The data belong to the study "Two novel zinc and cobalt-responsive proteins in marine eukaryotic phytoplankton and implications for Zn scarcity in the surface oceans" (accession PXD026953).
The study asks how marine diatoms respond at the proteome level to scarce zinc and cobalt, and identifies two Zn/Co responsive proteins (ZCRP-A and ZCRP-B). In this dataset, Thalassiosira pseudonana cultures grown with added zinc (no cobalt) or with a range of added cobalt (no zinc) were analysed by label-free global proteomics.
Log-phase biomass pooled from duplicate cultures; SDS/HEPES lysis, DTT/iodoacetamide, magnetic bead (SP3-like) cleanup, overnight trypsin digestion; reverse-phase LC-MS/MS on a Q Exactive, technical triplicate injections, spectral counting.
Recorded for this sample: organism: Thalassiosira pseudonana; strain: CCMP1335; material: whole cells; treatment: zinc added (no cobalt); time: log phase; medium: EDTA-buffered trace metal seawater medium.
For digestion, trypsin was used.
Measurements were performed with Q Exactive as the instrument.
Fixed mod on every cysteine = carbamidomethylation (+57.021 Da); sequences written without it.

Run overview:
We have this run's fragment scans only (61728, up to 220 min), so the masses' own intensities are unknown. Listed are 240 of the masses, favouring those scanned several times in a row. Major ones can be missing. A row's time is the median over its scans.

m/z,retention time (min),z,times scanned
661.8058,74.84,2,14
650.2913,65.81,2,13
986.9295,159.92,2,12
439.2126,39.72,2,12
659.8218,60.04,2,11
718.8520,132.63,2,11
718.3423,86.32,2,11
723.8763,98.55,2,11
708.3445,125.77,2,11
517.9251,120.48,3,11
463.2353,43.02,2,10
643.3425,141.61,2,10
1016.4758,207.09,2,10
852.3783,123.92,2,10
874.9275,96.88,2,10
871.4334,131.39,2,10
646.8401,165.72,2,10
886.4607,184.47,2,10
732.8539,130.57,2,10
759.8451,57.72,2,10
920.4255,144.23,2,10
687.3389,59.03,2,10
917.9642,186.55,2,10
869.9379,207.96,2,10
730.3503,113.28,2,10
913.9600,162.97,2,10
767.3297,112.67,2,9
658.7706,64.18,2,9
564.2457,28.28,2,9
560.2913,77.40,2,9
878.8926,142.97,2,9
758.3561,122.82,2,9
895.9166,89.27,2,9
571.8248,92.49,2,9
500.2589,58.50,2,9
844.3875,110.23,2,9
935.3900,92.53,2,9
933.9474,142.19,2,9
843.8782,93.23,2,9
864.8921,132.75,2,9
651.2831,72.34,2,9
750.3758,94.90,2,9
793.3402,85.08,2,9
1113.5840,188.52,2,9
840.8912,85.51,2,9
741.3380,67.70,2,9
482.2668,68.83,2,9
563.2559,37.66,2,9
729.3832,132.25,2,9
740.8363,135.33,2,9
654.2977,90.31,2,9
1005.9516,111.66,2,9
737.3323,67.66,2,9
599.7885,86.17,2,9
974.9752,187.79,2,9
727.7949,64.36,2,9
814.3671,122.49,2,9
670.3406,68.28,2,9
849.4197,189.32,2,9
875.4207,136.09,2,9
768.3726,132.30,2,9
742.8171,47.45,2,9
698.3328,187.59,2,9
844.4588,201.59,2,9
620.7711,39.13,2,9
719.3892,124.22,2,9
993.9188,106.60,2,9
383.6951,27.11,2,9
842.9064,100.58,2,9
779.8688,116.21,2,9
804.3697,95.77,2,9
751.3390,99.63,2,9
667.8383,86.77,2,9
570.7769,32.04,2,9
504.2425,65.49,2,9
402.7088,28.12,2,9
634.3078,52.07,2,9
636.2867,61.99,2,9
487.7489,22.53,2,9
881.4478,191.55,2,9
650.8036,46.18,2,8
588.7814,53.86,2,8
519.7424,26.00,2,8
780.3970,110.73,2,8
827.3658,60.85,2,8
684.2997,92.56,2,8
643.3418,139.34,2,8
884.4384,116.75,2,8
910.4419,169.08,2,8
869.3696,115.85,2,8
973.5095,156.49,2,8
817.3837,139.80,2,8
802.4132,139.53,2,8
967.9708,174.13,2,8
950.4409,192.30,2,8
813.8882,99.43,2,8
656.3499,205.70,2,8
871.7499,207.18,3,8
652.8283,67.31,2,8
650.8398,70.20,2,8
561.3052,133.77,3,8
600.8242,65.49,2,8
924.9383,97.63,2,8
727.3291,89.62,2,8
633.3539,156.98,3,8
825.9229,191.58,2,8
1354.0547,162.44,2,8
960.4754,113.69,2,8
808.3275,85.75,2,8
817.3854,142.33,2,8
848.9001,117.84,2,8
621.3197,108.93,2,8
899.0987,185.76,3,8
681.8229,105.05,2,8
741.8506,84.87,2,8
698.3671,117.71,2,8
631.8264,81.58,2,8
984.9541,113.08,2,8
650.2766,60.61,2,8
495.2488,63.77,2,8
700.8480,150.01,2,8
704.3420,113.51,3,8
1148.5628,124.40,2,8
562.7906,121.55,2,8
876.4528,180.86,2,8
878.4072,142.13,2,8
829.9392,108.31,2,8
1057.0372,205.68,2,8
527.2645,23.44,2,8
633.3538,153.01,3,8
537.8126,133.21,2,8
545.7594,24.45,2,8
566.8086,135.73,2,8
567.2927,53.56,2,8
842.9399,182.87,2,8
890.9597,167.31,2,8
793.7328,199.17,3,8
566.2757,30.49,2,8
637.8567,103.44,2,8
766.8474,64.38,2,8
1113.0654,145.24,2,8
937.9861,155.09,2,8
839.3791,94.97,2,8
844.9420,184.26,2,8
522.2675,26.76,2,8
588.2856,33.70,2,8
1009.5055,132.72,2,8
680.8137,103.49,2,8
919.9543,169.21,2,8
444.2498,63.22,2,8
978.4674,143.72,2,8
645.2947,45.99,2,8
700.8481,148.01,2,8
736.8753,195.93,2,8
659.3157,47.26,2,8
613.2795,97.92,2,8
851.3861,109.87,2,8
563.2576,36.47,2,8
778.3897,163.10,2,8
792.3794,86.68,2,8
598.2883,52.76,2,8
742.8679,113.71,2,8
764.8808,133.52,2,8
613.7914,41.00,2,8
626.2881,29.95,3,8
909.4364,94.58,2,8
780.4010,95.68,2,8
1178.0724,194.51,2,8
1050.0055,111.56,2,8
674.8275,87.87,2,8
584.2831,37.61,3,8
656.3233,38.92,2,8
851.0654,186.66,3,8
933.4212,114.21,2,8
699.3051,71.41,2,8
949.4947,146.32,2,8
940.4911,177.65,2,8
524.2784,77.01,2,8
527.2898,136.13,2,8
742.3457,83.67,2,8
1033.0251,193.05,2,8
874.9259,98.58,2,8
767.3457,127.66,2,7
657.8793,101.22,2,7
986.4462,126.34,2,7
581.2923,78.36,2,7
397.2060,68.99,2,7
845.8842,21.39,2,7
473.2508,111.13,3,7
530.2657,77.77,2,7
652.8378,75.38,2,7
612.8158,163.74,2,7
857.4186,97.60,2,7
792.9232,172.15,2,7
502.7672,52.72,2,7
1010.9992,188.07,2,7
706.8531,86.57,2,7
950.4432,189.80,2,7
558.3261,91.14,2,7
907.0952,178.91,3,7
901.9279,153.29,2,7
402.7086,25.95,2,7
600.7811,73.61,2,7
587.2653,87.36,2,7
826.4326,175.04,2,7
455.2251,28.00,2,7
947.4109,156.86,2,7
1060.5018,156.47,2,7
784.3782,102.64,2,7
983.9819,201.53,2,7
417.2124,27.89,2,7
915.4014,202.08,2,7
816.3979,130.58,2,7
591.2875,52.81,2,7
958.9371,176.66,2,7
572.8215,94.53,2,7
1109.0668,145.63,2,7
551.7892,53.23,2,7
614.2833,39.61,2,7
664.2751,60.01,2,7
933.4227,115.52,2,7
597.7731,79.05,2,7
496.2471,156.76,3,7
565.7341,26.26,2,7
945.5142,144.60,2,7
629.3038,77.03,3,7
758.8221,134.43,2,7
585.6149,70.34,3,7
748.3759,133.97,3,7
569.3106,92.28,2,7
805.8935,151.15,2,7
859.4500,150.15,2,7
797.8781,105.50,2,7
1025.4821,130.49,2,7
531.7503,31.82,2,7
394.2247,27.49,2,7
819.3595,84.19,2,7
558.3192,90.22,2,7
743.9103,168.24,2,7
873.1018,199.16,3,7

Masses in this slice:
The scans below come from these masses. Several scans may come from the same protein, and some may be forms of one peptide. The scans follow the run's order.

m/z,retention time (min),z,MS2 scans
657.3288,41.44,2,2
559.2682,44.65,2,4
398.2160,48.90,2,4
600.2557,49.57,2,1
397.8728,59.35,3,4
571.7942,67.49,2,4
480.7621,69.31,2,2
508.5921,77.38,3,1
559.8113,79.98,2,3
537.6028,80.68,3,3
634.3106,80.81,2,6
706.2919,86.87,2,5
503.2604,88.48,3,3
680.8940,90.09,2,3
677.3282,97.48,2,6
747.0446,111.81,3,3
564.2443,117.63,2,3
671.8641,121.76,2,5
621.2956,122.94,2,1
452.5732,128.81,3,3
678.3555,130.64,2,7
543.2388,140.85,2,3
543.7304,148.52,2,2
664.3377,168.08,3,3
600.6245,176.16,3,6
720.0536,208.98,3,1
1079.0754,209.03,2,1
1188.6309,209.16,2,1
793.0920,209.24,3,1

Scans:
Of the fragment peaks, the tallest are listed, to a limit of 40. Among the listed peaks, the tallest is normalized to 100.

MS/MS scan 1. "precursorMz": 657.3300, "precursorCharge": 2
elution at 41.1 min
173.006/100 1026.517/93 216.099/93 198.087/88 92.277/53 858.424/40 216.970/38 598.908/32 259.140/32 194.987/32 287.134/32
Proposed sequence: GSAAPAPSAAAAAGDK isolated at M+1 (low)
Source protein: GST C-terminal domain-containing protein (THAPSDRAFT_26403, B8CBE8, Thalassiosira pseudonana), if the peptide is right
Peaks accounted for: 858.424 (y10), 1026.517 (y12), 216.099 (b3), 287.134 (b4), 198.087 (b3-H2O), 259.140 (a4)

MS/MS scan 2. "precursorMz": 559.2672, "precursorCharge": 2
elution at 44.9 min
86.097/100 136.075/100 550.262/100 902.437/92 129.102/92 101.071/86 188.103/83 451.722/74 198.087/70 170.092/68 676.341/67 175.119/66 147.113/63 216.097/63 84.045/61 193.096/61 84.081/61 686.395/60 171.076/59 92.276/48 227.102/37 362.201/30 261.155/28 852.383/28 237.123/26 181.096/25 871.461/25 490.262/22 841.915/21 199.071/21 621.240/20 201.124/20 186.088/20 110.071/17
Proposed sequence: QSPEWQTNK (very high)
Source protein: Fucoxanthin chlorophyll a/c protein 6 (Lhcf6, B8BX92, Thalassiosira pseudonana)
Peaks accounted for: 147.113 (y1), 261.155 (y2), 362.201 (y3), 490.262 (y4), 676.341 (y5), 902.437 (y7), 451.722 (y7++), 216.097 (b2), 129.102 (y1-H2O), 237.123 (y4-NH3++), 198.087 (b2-H2O), 199.071 (b2-NH3), 101.071 (a1), 188.103 (a2), 550.262 (p-H2O++), 227.102 (int(PE)), 84.045 (immonium E-H2O), 84.081 (immonium K-NH3)

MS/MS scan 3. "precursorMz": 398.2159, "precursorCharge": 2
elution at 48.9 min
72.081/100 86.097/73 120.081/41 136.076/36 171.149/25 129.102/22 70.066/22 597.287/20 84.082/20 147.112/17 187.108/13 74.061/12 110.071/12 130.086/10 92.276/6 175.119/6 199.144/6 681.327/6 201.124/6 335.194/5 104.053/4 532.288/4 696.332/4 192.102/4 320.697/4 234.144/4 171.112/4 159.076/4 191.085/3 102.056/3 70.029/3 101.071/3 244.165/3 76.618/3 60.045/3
Proposed sequence: VVFDTSK (high)
Source protein: GDP-L-fucose synthase (GFS1, B8CFU3, Thalassiosira pseudonana)
Peaks accounted for: 147.112 (y1), 234.144 (y2), 335.194 (y3), 597.287 (y5), 199.144 (b2), 129.102 (y1-H2O), 130.086 (y1-NH3), 171.149 (a2), 60.045 (immonium S), 72.081 (immonium V), 74.061 (immonium T), 84.082 (immonium K-NH3), 120.081 (immonium F)

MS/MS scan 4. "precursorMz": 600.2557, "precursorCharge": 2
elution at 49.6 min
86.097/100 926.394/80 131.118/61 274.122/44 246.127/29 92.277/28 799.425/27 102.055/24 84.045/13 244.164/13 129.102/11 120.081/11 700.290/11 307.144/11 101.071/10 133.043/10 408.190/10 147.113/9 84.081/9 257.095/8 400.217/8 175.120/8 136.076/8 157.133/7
Proposed sequence: ICPEYETCK (very high)
Source protein: Uncharacterized protein (THAPSDRAFT_20671, B8BQ00, Thalassiosira pseudonana)
Peaks accounted for: 147.113 (y1), 307.144 (y2), 408.190 (y3), 700.290 (y5), 926.394 (y7), 274.122 (b2), 129.102 (y1-H2O), 246.127 (a2), 84.045 (immonium E-H2O), 84.081 (immonium K-NH3), 86.097 (immonium L/I), 102.055 (immonium E), 133.043 (immonium C(cam)), 136.076 (immonium Y)

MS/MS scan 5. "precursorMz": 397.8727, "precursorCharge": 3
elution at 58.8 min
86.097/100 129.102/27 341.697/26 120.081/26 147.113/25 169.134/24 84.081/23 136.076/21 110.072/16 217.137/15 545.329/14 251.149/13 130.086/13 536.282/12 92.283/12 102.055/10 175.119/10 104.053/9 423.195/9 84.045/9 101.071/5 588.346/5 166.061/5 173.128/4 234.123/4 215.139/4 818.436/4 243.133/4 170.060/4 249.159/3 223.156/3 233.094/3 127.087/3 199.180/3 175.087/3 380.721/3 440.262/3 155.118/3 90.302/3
Proposed sequence: unidentified

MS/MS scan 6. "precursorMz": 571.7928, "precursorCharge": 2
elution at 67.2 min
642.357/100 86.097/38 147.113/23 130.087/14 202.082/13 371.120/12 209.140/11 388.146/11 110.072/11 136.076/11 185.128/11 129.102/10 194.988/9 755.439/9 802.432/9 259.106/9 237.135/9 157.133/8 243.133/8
Proposed sequence: SNGEIPEGAIR (high)
Source protein: 4-hydroxy-3-methylbut-2-en-1-yl diphosphate synthase (ferredoxin), chloroplastic (GcpE, B8C7D5, Thalassiosira pseudonana)
Peaks accounted for: 642.357 (y6), 755.439 (y7), 202.082 (b2), 259.106 (b3), 388.146 (b4), 371.120 (b4-NH3), 157.133 (int(AI-CO)), 185.128 (int(AI)), 243.133 (int(EI)), 86.097 (immonium L/I)

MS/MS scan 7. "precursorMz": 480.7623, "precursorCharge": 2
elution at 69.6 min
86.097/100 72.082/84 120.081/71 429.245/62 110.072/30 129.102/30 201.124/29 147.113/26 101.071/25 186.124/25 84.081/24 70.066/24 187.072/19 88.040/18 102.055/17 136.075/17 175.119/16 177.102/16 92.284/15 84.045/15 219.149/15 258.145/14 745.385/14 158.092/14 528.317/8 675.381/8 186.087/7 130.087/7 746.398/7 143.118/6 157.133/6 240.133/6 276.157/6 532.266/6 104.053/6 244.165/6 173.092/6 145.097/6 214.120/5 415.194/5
Proposed sequence: EGVFVPNAK (high)
Source protein: peptidylprolyl isomerase (THAPSDRAFT_31535, B8BR35, Thalassiosira pseudonana)
Peaks accounted for: 147.113 (y1), 429.245 (y4), 528.317 (y5), 675.381 (y6), 187.072 (b2), 129.102 (y1-H2O), 130.087 (y1-NH3), 201.124 (y2-NH3), 415.194 (b4-H2O), 102.055 (a1), 258.145 (a3), 158.092 (int(NA-CO)), 186.087 (int(NA)), 70.066 (immonium P), 72.082 (immonium V), 84.045 (immonium E-H2O), 84.081 (immonium K-NH3), 120.081 (immonium F)

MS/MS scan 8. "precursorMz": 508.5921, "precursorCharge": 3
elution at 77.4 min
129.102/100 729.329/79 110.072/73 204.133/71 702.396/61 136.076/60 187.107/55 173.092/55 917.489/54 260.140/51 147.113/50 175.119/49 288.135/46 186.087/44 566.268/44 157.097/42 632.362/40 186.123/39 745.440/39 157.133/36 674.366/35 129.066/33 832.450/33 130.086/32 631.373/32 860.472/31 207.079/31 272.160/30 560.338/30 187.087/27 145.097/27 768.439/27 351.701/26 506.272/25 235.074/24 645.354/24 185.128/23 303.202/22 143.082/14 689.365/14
Proposed sequence: M[+15.9949]SGVDHIHAGTVVGK (very high)
Source protein: Ribulose bisphosphate carboxylase large chain (rbcL, A0T0N6, Thalassiosira pseudonana)
Peaks accounted for: 147.113 (y1), 204.133 (y2), 303.202 (y3), 560.338 (y6), 631.373 (y7), 768.439 (y8), 645.354 (y13++), 235.074 (b2), 129.102 (y1-H2O), 130.086 (y1-NH3), 186.123 (y2-H2O), 187.107 (y2-NH3), 272.160 (y6-NH3++), 207.079 (a2), 110.072 (immonium H)

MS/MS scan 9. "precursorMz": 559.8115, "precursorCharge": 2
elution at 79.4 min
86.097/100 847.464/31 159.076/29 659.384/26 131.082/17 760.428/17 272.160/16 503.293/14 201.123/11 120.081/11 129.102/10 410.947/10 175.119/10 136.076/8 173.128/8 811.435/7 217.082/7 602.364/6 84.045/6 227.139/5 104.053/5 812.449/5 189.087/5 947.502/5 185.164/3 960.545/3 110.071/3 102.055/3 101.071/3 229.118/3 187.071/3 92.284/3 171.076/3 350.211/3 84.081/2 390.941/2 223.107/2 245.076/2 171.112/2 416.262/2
Proposed sequence: SALSTGVSQIR (very high)
Source protein: Proteasome activator PA28 C-terminal domain-containing protein (THAPSDRAFT_8968, B8CA04, Thalassiosira pseudonana)
Peaks accounted for: 175.119 (y1), 416.262 (y3), 503.293 (y4), 602.364 (y5), 659.384 (y6), 760.428 (y7), 847.464 (y8), 960.545 (y9), 159.076 (b2), 272.160 (b3), 131.082 (a2), 171.076 (int(ST-H2O)), 173.128 (int(LS-CO)), 189.087 (int(ST)), 201.123 (int(LS)), 84.045 (immonium Q-NH3), 86.097 (immonium L/I), 101.071 (immonium Q)

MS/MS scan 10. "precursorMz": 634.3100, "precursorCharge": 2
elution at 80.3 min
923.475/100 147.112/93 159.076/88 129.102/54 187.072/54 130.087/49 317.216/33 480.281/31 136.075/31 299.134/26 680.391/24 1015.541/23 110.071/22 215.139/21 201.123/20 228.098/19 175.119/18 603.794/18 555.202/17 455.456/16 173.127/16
Proposed sequence: ADGTGGESIYGIK (very high)
Source protein: peptidylprolyl isomerase (THAPSDRAFT_31535, B8BR35, Thalassiosira pseudonana)
Peaks accounted for: 147.112 (y1), 317.216 (y3), 480.281 (y4), 680.391 (y6), 923.475 (y9), 187.072 (b2), 129.102 (y1-H2O), 130.087 (y1-NH3), 159.076 (a2), 173.127 (int(SI-CO)), 201.123 (int(SI)), 136.075 (immonium Y)

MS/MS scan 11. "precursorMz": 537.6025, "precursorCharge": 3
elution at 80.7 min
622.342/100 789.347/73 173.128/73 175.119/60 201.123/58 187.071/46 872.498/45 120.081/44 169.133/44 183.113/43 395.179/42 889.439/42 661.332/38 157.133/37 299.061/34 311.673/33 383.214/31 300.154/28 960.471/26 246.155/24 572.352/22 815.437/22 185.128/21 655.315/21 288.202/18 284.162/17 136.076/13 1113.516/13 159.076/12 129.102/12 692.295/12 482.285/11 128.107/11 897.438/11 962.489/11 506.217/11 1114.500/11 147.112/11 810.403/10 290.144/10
Proposed sequence: VTTPVDTSGMPNVHR (very high)
Source protein: Proteasome activator PA28 C-terminal domain-containing protein (THAPSDRAFT_8968, B8CA04, Thalassiosira pseudonana)
Peaks accounted for: 175.119 (y1), 622.342 (y5), 311.673 (y5++), 810.403 (y7), 897.438 (y8), 1113.516 (y10), 655.315 (y12++), 201.123 (b2), 183.113 (b2-H2O), 284.162 (b3-H2O), 173.128 (a2), 300.154 (int(TTP))

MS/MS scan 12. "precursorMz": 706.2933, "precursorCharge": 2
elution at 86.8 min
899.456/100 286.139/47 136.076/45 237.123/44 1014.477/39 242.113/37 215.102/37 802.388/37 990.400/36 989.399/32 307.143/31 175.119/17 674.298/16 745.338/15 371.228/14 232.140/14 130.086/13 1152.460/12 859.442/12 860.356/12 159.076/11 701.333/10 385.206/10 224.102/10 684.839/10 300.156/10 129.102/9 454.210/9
Proposed sequence: GTTYEDAGYFCK (very high)
Source protein: DUF7495 domain-containing protein (THAPS_23556, B5YNI6, Thalassiosira pseudonana)
Peaks accounted for: 307.143 (y2), 454.210 (y3), 674.298 (y5), 745.338 (y6), 860.356 (y7), 989.399 (y8), 1152.460 (y9), 159.076 (b2), 129.102 (y1-H2O), 130.086 (y1-NH3), 242.113 (b3-H2O), 136.076 (immonium Y), 990.400 (y8 M+1)

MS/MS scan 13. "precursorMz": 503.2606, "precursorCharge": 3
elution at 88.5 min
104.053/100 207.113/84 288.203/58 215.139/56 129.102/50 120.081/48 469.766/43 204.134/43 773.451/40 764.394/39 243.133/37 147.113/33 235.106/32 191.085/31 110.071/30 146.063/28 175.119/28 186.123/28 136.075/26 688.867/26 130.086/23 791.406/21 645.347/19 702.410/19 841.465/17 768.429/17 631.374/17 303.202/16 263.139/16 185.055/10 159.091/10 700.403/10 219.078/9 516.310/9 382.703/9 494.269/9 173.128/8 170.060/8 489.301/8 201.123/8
Relative to scan 8, this peptide measures about 15.99 Da lighter. Shared peaks include scan 8's y1, y2, y3, y7, y8 and y13++. Shifted by that mass: scan 8's b2 to 219.078.
Proposed sequence: MSGVDHIHAGTVVGK (very high)
Source protein: Ribulose bisphosphate carboxylase large chain (rbcL, A0T0N6, Thalassiosira pseudonana)
Peaks accounted for: 147.113 (y1), 204.134 (y2), 303.202 (y3), 631.374 (y7), 768.429 (y8), 645.347 (y13++), 688.867 (y14++), 219.078 (b2), 129.102 (y1-H2O), 130.086 (y1-NH3), 186.123 (y2-H2O), 191.085 (a2), 104.053 (immonium M), 110.071 (immonium H)

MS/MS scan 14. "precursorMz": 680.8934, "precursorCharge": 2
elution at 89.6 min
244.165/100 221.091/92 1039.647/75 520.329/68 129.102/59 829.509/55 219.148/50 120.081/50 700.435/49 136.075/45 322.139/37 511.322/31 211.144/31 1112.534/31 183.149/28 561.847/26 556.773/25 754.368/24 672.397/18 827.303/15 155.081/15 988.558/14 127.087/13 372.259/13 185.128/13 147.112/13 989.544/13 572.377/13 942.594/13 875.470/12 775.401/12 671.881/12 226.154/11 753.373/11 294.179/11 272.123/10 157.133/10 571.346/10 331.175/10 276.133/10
Proposed sequence: not identified

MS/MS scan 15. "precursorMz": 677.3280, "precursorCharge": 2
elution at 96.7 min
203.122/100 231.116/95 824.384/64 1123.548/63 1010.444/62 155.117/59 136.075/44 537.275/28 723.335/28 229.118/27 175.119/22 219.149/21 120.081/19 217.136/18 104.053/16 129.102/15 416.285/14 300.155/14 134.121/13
Proposed sequence: VMIDATGESQFR (very high)
Source protein: Fucoxanthin chlorophyll a/c protein 6 (Lhcf6, B8BX92, Thalassiosira pseudonana)
Peaks accounted for: 175.119 (y1), 537.275 (y4), 723.335 (y6), 824.384 (y7), 1010.444 (y9), 1123.548 (y10), 231.116 (b2), 203.122 (a2), 229.118 (int(ID)), 300.155 (int(IDA)), 104.053 (immonium M), 120.081 (immonium F)

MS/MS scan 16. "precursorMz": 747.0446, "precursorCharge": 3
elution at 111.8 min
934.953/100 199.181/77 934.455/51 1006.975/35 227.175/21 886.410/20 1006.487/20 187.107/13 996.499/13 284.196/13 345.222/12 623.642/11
Proposed sequence: LIGSPPGYVGHEDGGQLTDAVR isolated at M+1 (low)
Source protein: ATP-binding subunit of Clp protease (clpC, A0T102, Thalassiosira pseudonana), if the peptide is right
Peaks accounted for: 345.222 (y3), 934.455 (y18++), 1006.487 (y20++), 227.175 (b2), 284.196 (b3), 199.181 (a2), 934.953 (y18++ M+1)

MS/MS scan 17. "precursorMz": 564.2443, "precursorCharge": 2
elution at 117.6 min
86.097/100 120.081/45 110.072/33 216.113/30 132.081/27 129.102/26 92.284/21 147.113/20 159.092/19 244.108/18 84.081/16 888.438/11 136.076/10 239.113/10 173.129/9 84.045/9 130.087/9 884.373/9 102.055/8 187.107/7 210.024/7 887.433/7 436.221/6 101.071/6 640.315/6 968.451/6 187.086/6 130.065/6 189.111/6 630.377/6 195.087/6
Proposed sequence: GWDEGFASMK (high)
Source protein: peptidylprolyl isomerase (THAPSDRAFT_31535, B8BR35, Thalassiosira pseudonana)
Peaks accounted for: 147.113 (y1), 436.221 (y4), 640.315 (y6), 884.373 (y8), 244.108 (b2), 129.102 (y1-H2O), 130.087 (y1-NH3), 216.113 (a2), 84.045 (immonium E-H2O), 84.081 (immonium K-NH3), 102.055 (immonium E), 120.081 (immonium F), 159.092 (immonium W)

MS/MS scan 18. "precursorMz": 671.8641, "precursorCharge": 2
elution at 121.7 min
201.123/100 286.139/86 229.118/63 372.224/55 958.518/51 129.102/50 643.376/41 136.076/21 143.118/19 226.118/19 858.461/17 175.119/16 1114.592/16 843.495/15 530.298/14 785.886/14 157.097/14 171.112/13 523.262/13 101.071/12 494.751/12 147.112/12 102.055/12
Proposed sequence: DLGVDSIISAPQK (very high)
Source protein: Aminotransferase class V domain-containing protein (THAPSDRAFT_22208, B8BZ35, Thalassiosira pseudonana)
Peaks accounted for: 147.112 (y1), 372.224 (y3), 643.376 (y6), 843.495 (y8), 958.518 (y9), 229.118 (b2), 286.139 (b3), 129.102 (y1-H2O), 201.123 (a2), 143.118 (int(LG-CO)), 157.097 (int(GV)), 171.112 (int(LG)), 226.118 (int(PQ)), 101.071 (immonium Q)

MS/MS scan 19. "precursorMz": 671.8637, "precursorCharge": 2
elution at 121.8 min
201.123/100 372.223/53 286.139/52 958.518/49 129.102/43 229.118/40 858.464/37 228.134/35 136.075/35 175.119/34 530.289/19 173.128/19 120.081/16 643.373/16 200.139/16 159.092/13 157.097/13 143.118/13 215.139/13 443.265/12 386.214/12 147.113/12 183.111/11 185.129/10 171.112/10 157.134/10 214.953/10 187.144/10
The same precursor as scan 18 and at about the same time. Recurring here: that scan's b2, b3, y1, y3, y6 and y9.
Proposed sequence: DLGVDSIISAPQK (very high)
Source protein: Aminotransferase class V domain-containing protein (THAPSDRAFT_22208, B8BZ35, Thalassiosira pseudonana)
Peaks accounted for: 147.113 (y1), 372.223 (y3), 443.265 (y4), 530.289 (y5), 643.373 (y6), 958.518 (y9), 229.118 (b2), 286.139 (b3), 129.102 (y1-H2O), 201.123 (a2), 143.118 (int(LG-CO)), 157.097 (int(GV)), 171.112 (int(LG))

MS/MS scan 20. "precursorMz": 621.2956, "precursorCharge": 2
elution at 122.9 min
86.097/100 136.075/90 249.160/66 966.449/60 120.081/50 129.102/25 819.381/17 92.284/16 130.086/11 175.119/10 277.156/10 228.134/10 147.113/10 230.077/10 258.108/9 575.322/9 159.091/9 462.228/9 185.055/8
Proposed sequence: unassigned

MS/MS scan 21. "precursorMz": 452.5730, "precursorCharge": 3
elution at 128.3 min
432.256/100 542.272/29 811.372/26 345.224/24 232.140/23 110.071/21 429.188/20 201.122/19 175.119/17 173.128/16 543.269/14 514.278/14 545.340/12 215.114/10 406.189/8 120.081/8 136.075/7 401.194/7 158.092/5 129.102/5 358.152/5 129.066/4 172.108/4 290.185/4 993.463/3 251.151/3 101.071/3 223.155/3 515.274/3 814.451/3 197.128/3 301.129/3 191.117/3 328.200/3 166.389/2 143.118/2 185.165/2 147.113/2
Proposed sequence: AGYHLPGDISLGR (very high)
Source protein: Fucoxanthin chlorophyll a/c protein 6 (Lhcf6, B8BX92, Thalassiosira pseudonana)
Peaks accounted for: 175.119 (y1), 232.140 (y2), 345.224 (y3), 432.256 (y4), 545.340 (y5), 129.066 (b2), 429.188 (b4), 542.272 (b5), 811.372 (b8), 406.189 (b8++), 158.092 (y1-NH3), 215.114 (y2-NH3), 328.200 (y3-NH3), 101.071 (a2), 401.194 (a4), 514.278 (a5), 173.128 (int(IS-CO)), 201.122 (int(IS)), 223.155 (int(HL-CO)), 251.151 (int(HL)), 301.129 (int(YH)), 358.152 (int(GYH)), 110.071 (immonium H), 136.075 (immonium Y)

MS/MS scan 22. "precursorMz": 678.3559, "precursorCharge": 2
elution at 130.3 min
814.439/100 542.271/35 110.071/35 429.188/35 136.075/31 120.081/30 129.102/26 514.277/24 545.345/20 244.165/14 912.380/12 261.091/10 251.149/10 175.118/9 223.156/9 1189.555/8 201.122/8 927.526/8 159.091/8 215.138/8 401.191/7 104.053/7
Same neutral mass as scan 21, in a different charge state, but 2 min later. The peaks in common include scan 21's b4, b5, y1 and y5.
Proposed sequence: AGYHLPGDISLGR (high)
Source protein: Fucoxanthin chlorophyll a/c protein 6 (Lhcf6, B8BX92, Thalassiosira pseudonana)
Peaks accounted for: 175.118 (y1), 545.345 (y5), 814.439 (y8), 927.526 (y9), 429.188 (b4), 542.271 (b5), 401.191 (a4), 514.277 (a5), 201.122 (int(IS)), 223.156 (int(HL-CO)), 251.149 (int(HL)), 110.071 (immonium H), 136.075 (immonium Y)

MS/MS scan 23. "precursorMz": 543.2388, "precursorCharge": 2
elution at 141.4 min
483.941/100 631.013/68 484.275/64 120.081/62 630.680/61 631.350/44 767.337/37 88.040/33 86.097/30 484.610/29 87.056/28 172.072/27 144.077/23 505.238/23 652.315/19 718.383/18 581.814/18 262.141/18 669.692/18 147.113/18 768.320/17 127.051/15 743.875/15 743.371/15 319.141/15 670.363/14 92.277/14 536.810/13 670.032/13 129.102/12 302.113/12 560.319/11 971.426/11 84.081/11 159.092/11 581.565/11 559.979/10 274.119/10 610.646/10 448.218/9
Proposed sequence: NGFDFGWDK (very high)
Source protein: Fucoxanthin chlorophyll a/c protein 6 (Lhcf6, B8BX92, Thalassiosira pseudonana)
Peaks accounted for: 147.113 (y1), 262.141 (y2), 448.218 (y3), 505.238 (y4), 652.315 (y5), 767.337 (y6), 971.426 (y8), 172.072 (b2), 319.141 (b3), 129.102 (y1-H2O), 302.113 (b3-NH3), 87.056 (a1), 144.077 (a2), 84.081 (immonium K-NH3), 88.040 (immonium D), 120.081 (immonium F), 159.092 (immonium W)

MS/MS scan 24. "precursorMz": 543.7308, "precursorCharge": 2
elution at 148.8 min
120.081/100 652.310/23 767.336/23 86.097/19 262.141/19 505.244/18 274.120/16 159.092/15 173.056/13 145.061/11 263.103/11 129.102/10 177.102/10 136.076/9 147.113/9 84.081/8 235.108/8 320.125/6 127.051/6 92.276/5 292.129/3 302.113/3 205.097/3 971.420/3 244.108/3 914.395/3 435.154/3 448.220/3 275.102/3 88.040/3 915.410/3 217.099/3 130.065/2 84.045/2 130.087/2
Relative to scan 23, this peptide measures about 0.98 Da heavier. Recurring here: that scan's y1, y2, y3, y4, y5, y6 and y8. Shifted by that mass: scan 23's b2 to 173.056, b3 to 320.125.
Proposed sequence: N[+0.9840]GFDFGWDK (very high)
Source protein: Fucoxanthin chlorophyll a/c protein 6 (Lhcf6, B8BX92, Thalassiosira pseudonana)
Peaks accounted for: 147.113 (y1), 262.141 (y2), 448.220 (y3), 505.244 (y4), 652.310 (y5), 767.336 (y6), 971.420 (y8), 173.056 (b2), 320.125 (b3), 435.154 (b4), 129.102 (y1-H2O), 130.087 (y1-NH3), 302.113 (b3-H2O), 88.040 (a1), 145.061 (a2), 292.129 (a3), 177.102 (int(GF-CO)), 205.097 (int(GF)), 235.108 (int(FD-CO)), 244.108 (int(GW)), 263.103 (int(FD)), 84.081 (immonium K-NH3), 120.081 (immonium F), 159.092 (immonium W)

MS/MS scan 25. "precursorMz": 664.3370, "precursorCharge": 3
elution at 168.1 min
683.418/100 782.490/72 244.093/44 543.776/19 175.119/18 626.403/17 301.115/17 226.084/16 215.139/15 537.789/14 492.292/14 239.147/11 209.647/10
Proposed sequence: NEGLDYFNQQVGPQILR (high)
Source protein: Ribulose bisphosphate carboxylase large chain (rbcL, A0T0N6, Thalassiosira pseudonana)
Peaks accounted for: 175.119 (y1), 626.403 (y5), 683.418 (y6), 782.490 (y7), 244.093 (b2), 301.115 (b3), 226.084 (b2-H2O)

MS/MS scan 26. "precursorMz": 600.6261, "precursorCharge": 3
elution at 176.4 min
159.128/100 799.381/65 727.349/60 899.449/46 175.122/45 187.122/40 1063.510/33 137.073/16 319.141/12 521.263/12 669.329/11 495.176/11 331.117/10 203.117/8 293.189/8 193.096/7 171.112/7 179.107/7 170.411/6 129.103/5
Proposed sequence: unknown

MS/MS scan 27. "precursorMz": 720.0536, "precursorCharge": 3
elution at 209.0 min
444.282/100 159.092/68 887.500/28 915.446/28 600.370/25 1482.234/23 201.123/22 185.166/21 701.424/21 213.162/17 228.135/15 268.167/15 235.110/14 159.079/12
Proposed sequence: VLEQDVTEVVSAWTGVPVTK isolated at M+1 (high)
Source protein: ATP-binding subunit of Clp protease (clpC, A0T102, Thalassiosira pseudonana)
Peaks accounted for: 444.282 (y4), 600.370 (y6), 701.424 (y7), 887.500 (y8), 213.162 (b2), 185.166 (a2), 201.123 (int(VT)), 159.092 (immonium W)

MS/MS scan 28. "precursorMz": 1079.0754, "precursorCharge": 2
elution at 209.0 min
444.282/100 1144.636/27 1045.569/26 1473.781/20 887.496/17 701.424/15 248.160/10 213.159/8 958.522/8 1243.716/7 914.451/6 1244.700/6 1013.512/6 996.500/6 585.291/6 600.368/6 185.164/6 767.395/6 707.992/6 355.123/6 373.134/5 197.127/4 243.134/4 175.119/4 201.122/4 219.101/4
Proposed sequence: VLEQDVTEVVSAWTGVPVTK (very high)
Source protein: ATP-binding subunit of Clp protease (clpC, A0T102, Thalassiosira pseudonana)
Peaks accounted for: 248.160 (y2), 444.282 (y4), 600.368 (y6), 701.424 (y7), 887.496 (y8), 958.522 (y9), 1045.569 (y10), 1144.636 (y11), 1243.716 (y12), 1473.781 (y14), 213.159 (b2), 585.291 (b5), 914.451 (b8), 1013.512 (b9), 767.395 (b7-H2O), 996.500 (b9-NH3), 185.164 (a2), 197.127 (int(VP)), 201.122 (int(VT)), 243.134 (int(LE)), 355.123 (int(EQD-H2O)), 373.134 (int(EQD))

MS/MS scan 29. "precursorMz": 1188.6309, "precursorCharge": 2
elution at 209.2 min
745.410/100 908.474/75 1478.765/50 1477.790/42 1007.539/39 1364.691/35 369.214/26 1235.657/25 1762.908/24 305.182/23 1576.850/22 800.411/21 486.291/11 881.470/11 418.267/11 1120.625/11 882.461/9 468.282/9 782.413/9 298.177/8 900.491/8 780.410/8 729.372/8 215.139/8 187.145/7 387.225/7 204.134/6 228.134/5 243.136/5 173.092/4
Proposed sequence: TLTAVQDAVLEDIVYPTEITGK (very high)
Source protein: 40S ribosomal protein S7 (RS7, B8BUN1, Thalassiosira pseudonana)
Peaks accounted for: 204.134 (y2), 305.182 (y3), 418.267 (y4), 745.410 (y7), 908.474 (y8), 1007.539 (y9), 1120.625 (y10), 1235.657 (y11), 1364.691 (y12), 1477.790 (y13), 1576.850 (y14), 1762.908 (y16), 215.139 (b2), 387.225 (b4), 486.291 (b5), 729.372 (b7), 800.411 (b8), 780.410 (y14-NH3++), 298.177 (b3-H2O), 369.214 (b4-H2O), 468.282 (b5-H2O), 782.413 (b8-H2O), 881.470 (b9-H2O), 882.461 (b9-NH3), 187.145 (a2), 173.092 (int(TA)), 228.134 (int(VQ)), 243.136 (int(LE))

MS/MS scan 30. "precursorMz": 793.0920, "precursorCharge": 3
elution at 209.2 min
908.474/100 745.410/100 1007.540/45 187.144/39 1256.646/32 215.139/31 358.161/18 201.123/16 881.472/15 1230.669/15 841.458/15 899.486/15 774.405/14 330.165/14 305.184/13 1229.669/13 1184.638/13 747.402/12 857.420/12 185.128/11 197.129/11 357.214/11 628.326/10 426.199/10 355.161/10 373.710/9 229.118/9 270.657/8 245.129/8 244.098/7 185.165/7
Proposed sequence: TLTAVQDAVLEDIVYPTEITGK isolated at M+1 (high)
Source protein: 40S ribosomal protein S7 (RS7, B8BUN1, Thalassiosira pseudonana)
Peaks accounted for: 305.184 (y3), 745.410 (y7), 908.474 (y8), 1007.540 (y9), 215.139 (b2), 899.486 (b9), 1256.646 (b12), 201.123 (y4-NH3++), 197.129 (b2-H2O), 881.472 (b9-H2O), 187.144 (a2), 229.118 (int(DI)), 358.161 (int(LED))

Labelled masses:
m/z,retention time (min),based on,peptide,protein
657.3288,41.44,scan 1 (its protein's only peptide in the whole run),GSAAPAPSAAAAAGDK isolated at M+1 (uncertain),"GST C-terminal domain-containing protein (B8CBE8), if the peptide is right (rests on one peptide)"
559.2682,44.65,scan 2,QSPEWQTNK,Lhcf6
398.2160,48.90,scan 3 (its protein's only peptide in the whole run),VVFDTSK,GFS1 (rests on one peptide)
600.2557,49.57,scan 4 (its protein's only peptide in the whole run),ICPEYETCK,Uncharacterized protein (B8BQ00) (rests on one peptide)
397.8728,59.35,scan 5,unassigned,-
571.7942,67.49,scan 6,SNGEIPEGAIR,GcpE
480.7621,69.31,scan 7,EGVFVPNAK,peptidylprolyl isomerase (B8BR35)
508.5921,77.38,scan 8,M[+15.9949]SGVDHIHAGTVVGK,rbcL
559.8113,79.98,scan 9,SALSTGVSQIR,Proteasome activator PA28 C-terminal domain-containing protein (B8CA04)
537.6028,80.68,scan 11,VTTPVDTSGMPNVHR,Proteasome activator PA28 C-terminal domain-containing protein (B8CA04)
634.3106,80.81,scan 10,ADGTGGESIYGIK,peptidylprolyl isomerase (B8BR35)
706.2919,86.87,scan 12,GTTYEDAGYFCK,DUF7495 domain-containing protein (B5YNI6)
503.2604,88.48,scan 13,MSGVDHIHAGTVVGK,rbcL
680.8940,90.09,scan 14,unassigned,-
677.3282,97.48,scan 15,VMIDATGESQFR,Lhcf6
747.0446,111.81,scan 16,LIGSPPGYVGHEDGGQLTDAVR isolated at M+1 (uncertain),"clpC, if the peptide is right"
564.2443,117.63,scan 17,GWDEGFASMK,peptidylprolyl isomerase (B8BR35)
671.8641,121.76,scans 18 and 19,DLGVDSIISAPQK,Aminotransferase class V domain-containing protein (B8BZ35)
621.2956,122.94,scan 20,unassigned,-
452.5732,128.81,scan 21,AGYHLPGDISLGR,Lhcf6
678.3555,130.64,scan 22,AGYHLPGDISLGR,Lhcf6
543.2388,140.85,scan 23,NGFDFGWDK,Lhcf6
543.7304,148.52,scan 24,N[+0.9840]GFDFGWDK,Lhcf6
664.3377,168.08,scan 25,NEGLDYFNQQVGPQILR,rbcL
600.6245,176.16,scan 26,unassigned,-
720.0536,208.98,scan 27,VLEQDVTEVVSAWTGVPVTK isolated at M+1,clpC
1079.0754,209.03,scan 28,VLEQDVTEVVSAWTGVPVTK,clpC
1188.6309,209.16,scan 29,TLTAVQDAVLEDIVYPTEITGK,RS7
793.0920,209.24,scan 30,TLTAVQDAVLEDIVYPTEITGK isolated at M+1,RS7

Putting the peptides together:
- Scans 2, 15, 21, 22, 23 and 24: 4 peptides of Fucoxanthin chlorophyll a/c protein 6 (Lhcf6, B8BX92, Thalassiosira pseudonana). These scans cover residues 85-97, 134-145 and 150-167 of its 201 residues.
- Scans 7, 10 and 17: 3 peptides of peptidylprolyl isomerase (THAPSDRAFT_31535, B8BR35, Thalassiosira pseudonana). These scans cover residues 73-82, 297-305 and 382-394 of its 483 residues.
- Scans 8, 13 and 25: 2 peptides of Ribulose bisphosphate carboxylase large chain (rbcL, A0T0N6, Thalassiosira pseudonana). These scans cover residues 323-337 and 435-451 of its 490 residues.
- Scans 9 and 11: 2 peptides of Proteasome activator PA28 C-terminal domain-containing protein (THAPSDRAFT_8968, B8CA04, Thalassiosira pseudonana). These scans cover residues 76-86 and 185-199 of its 259 residues.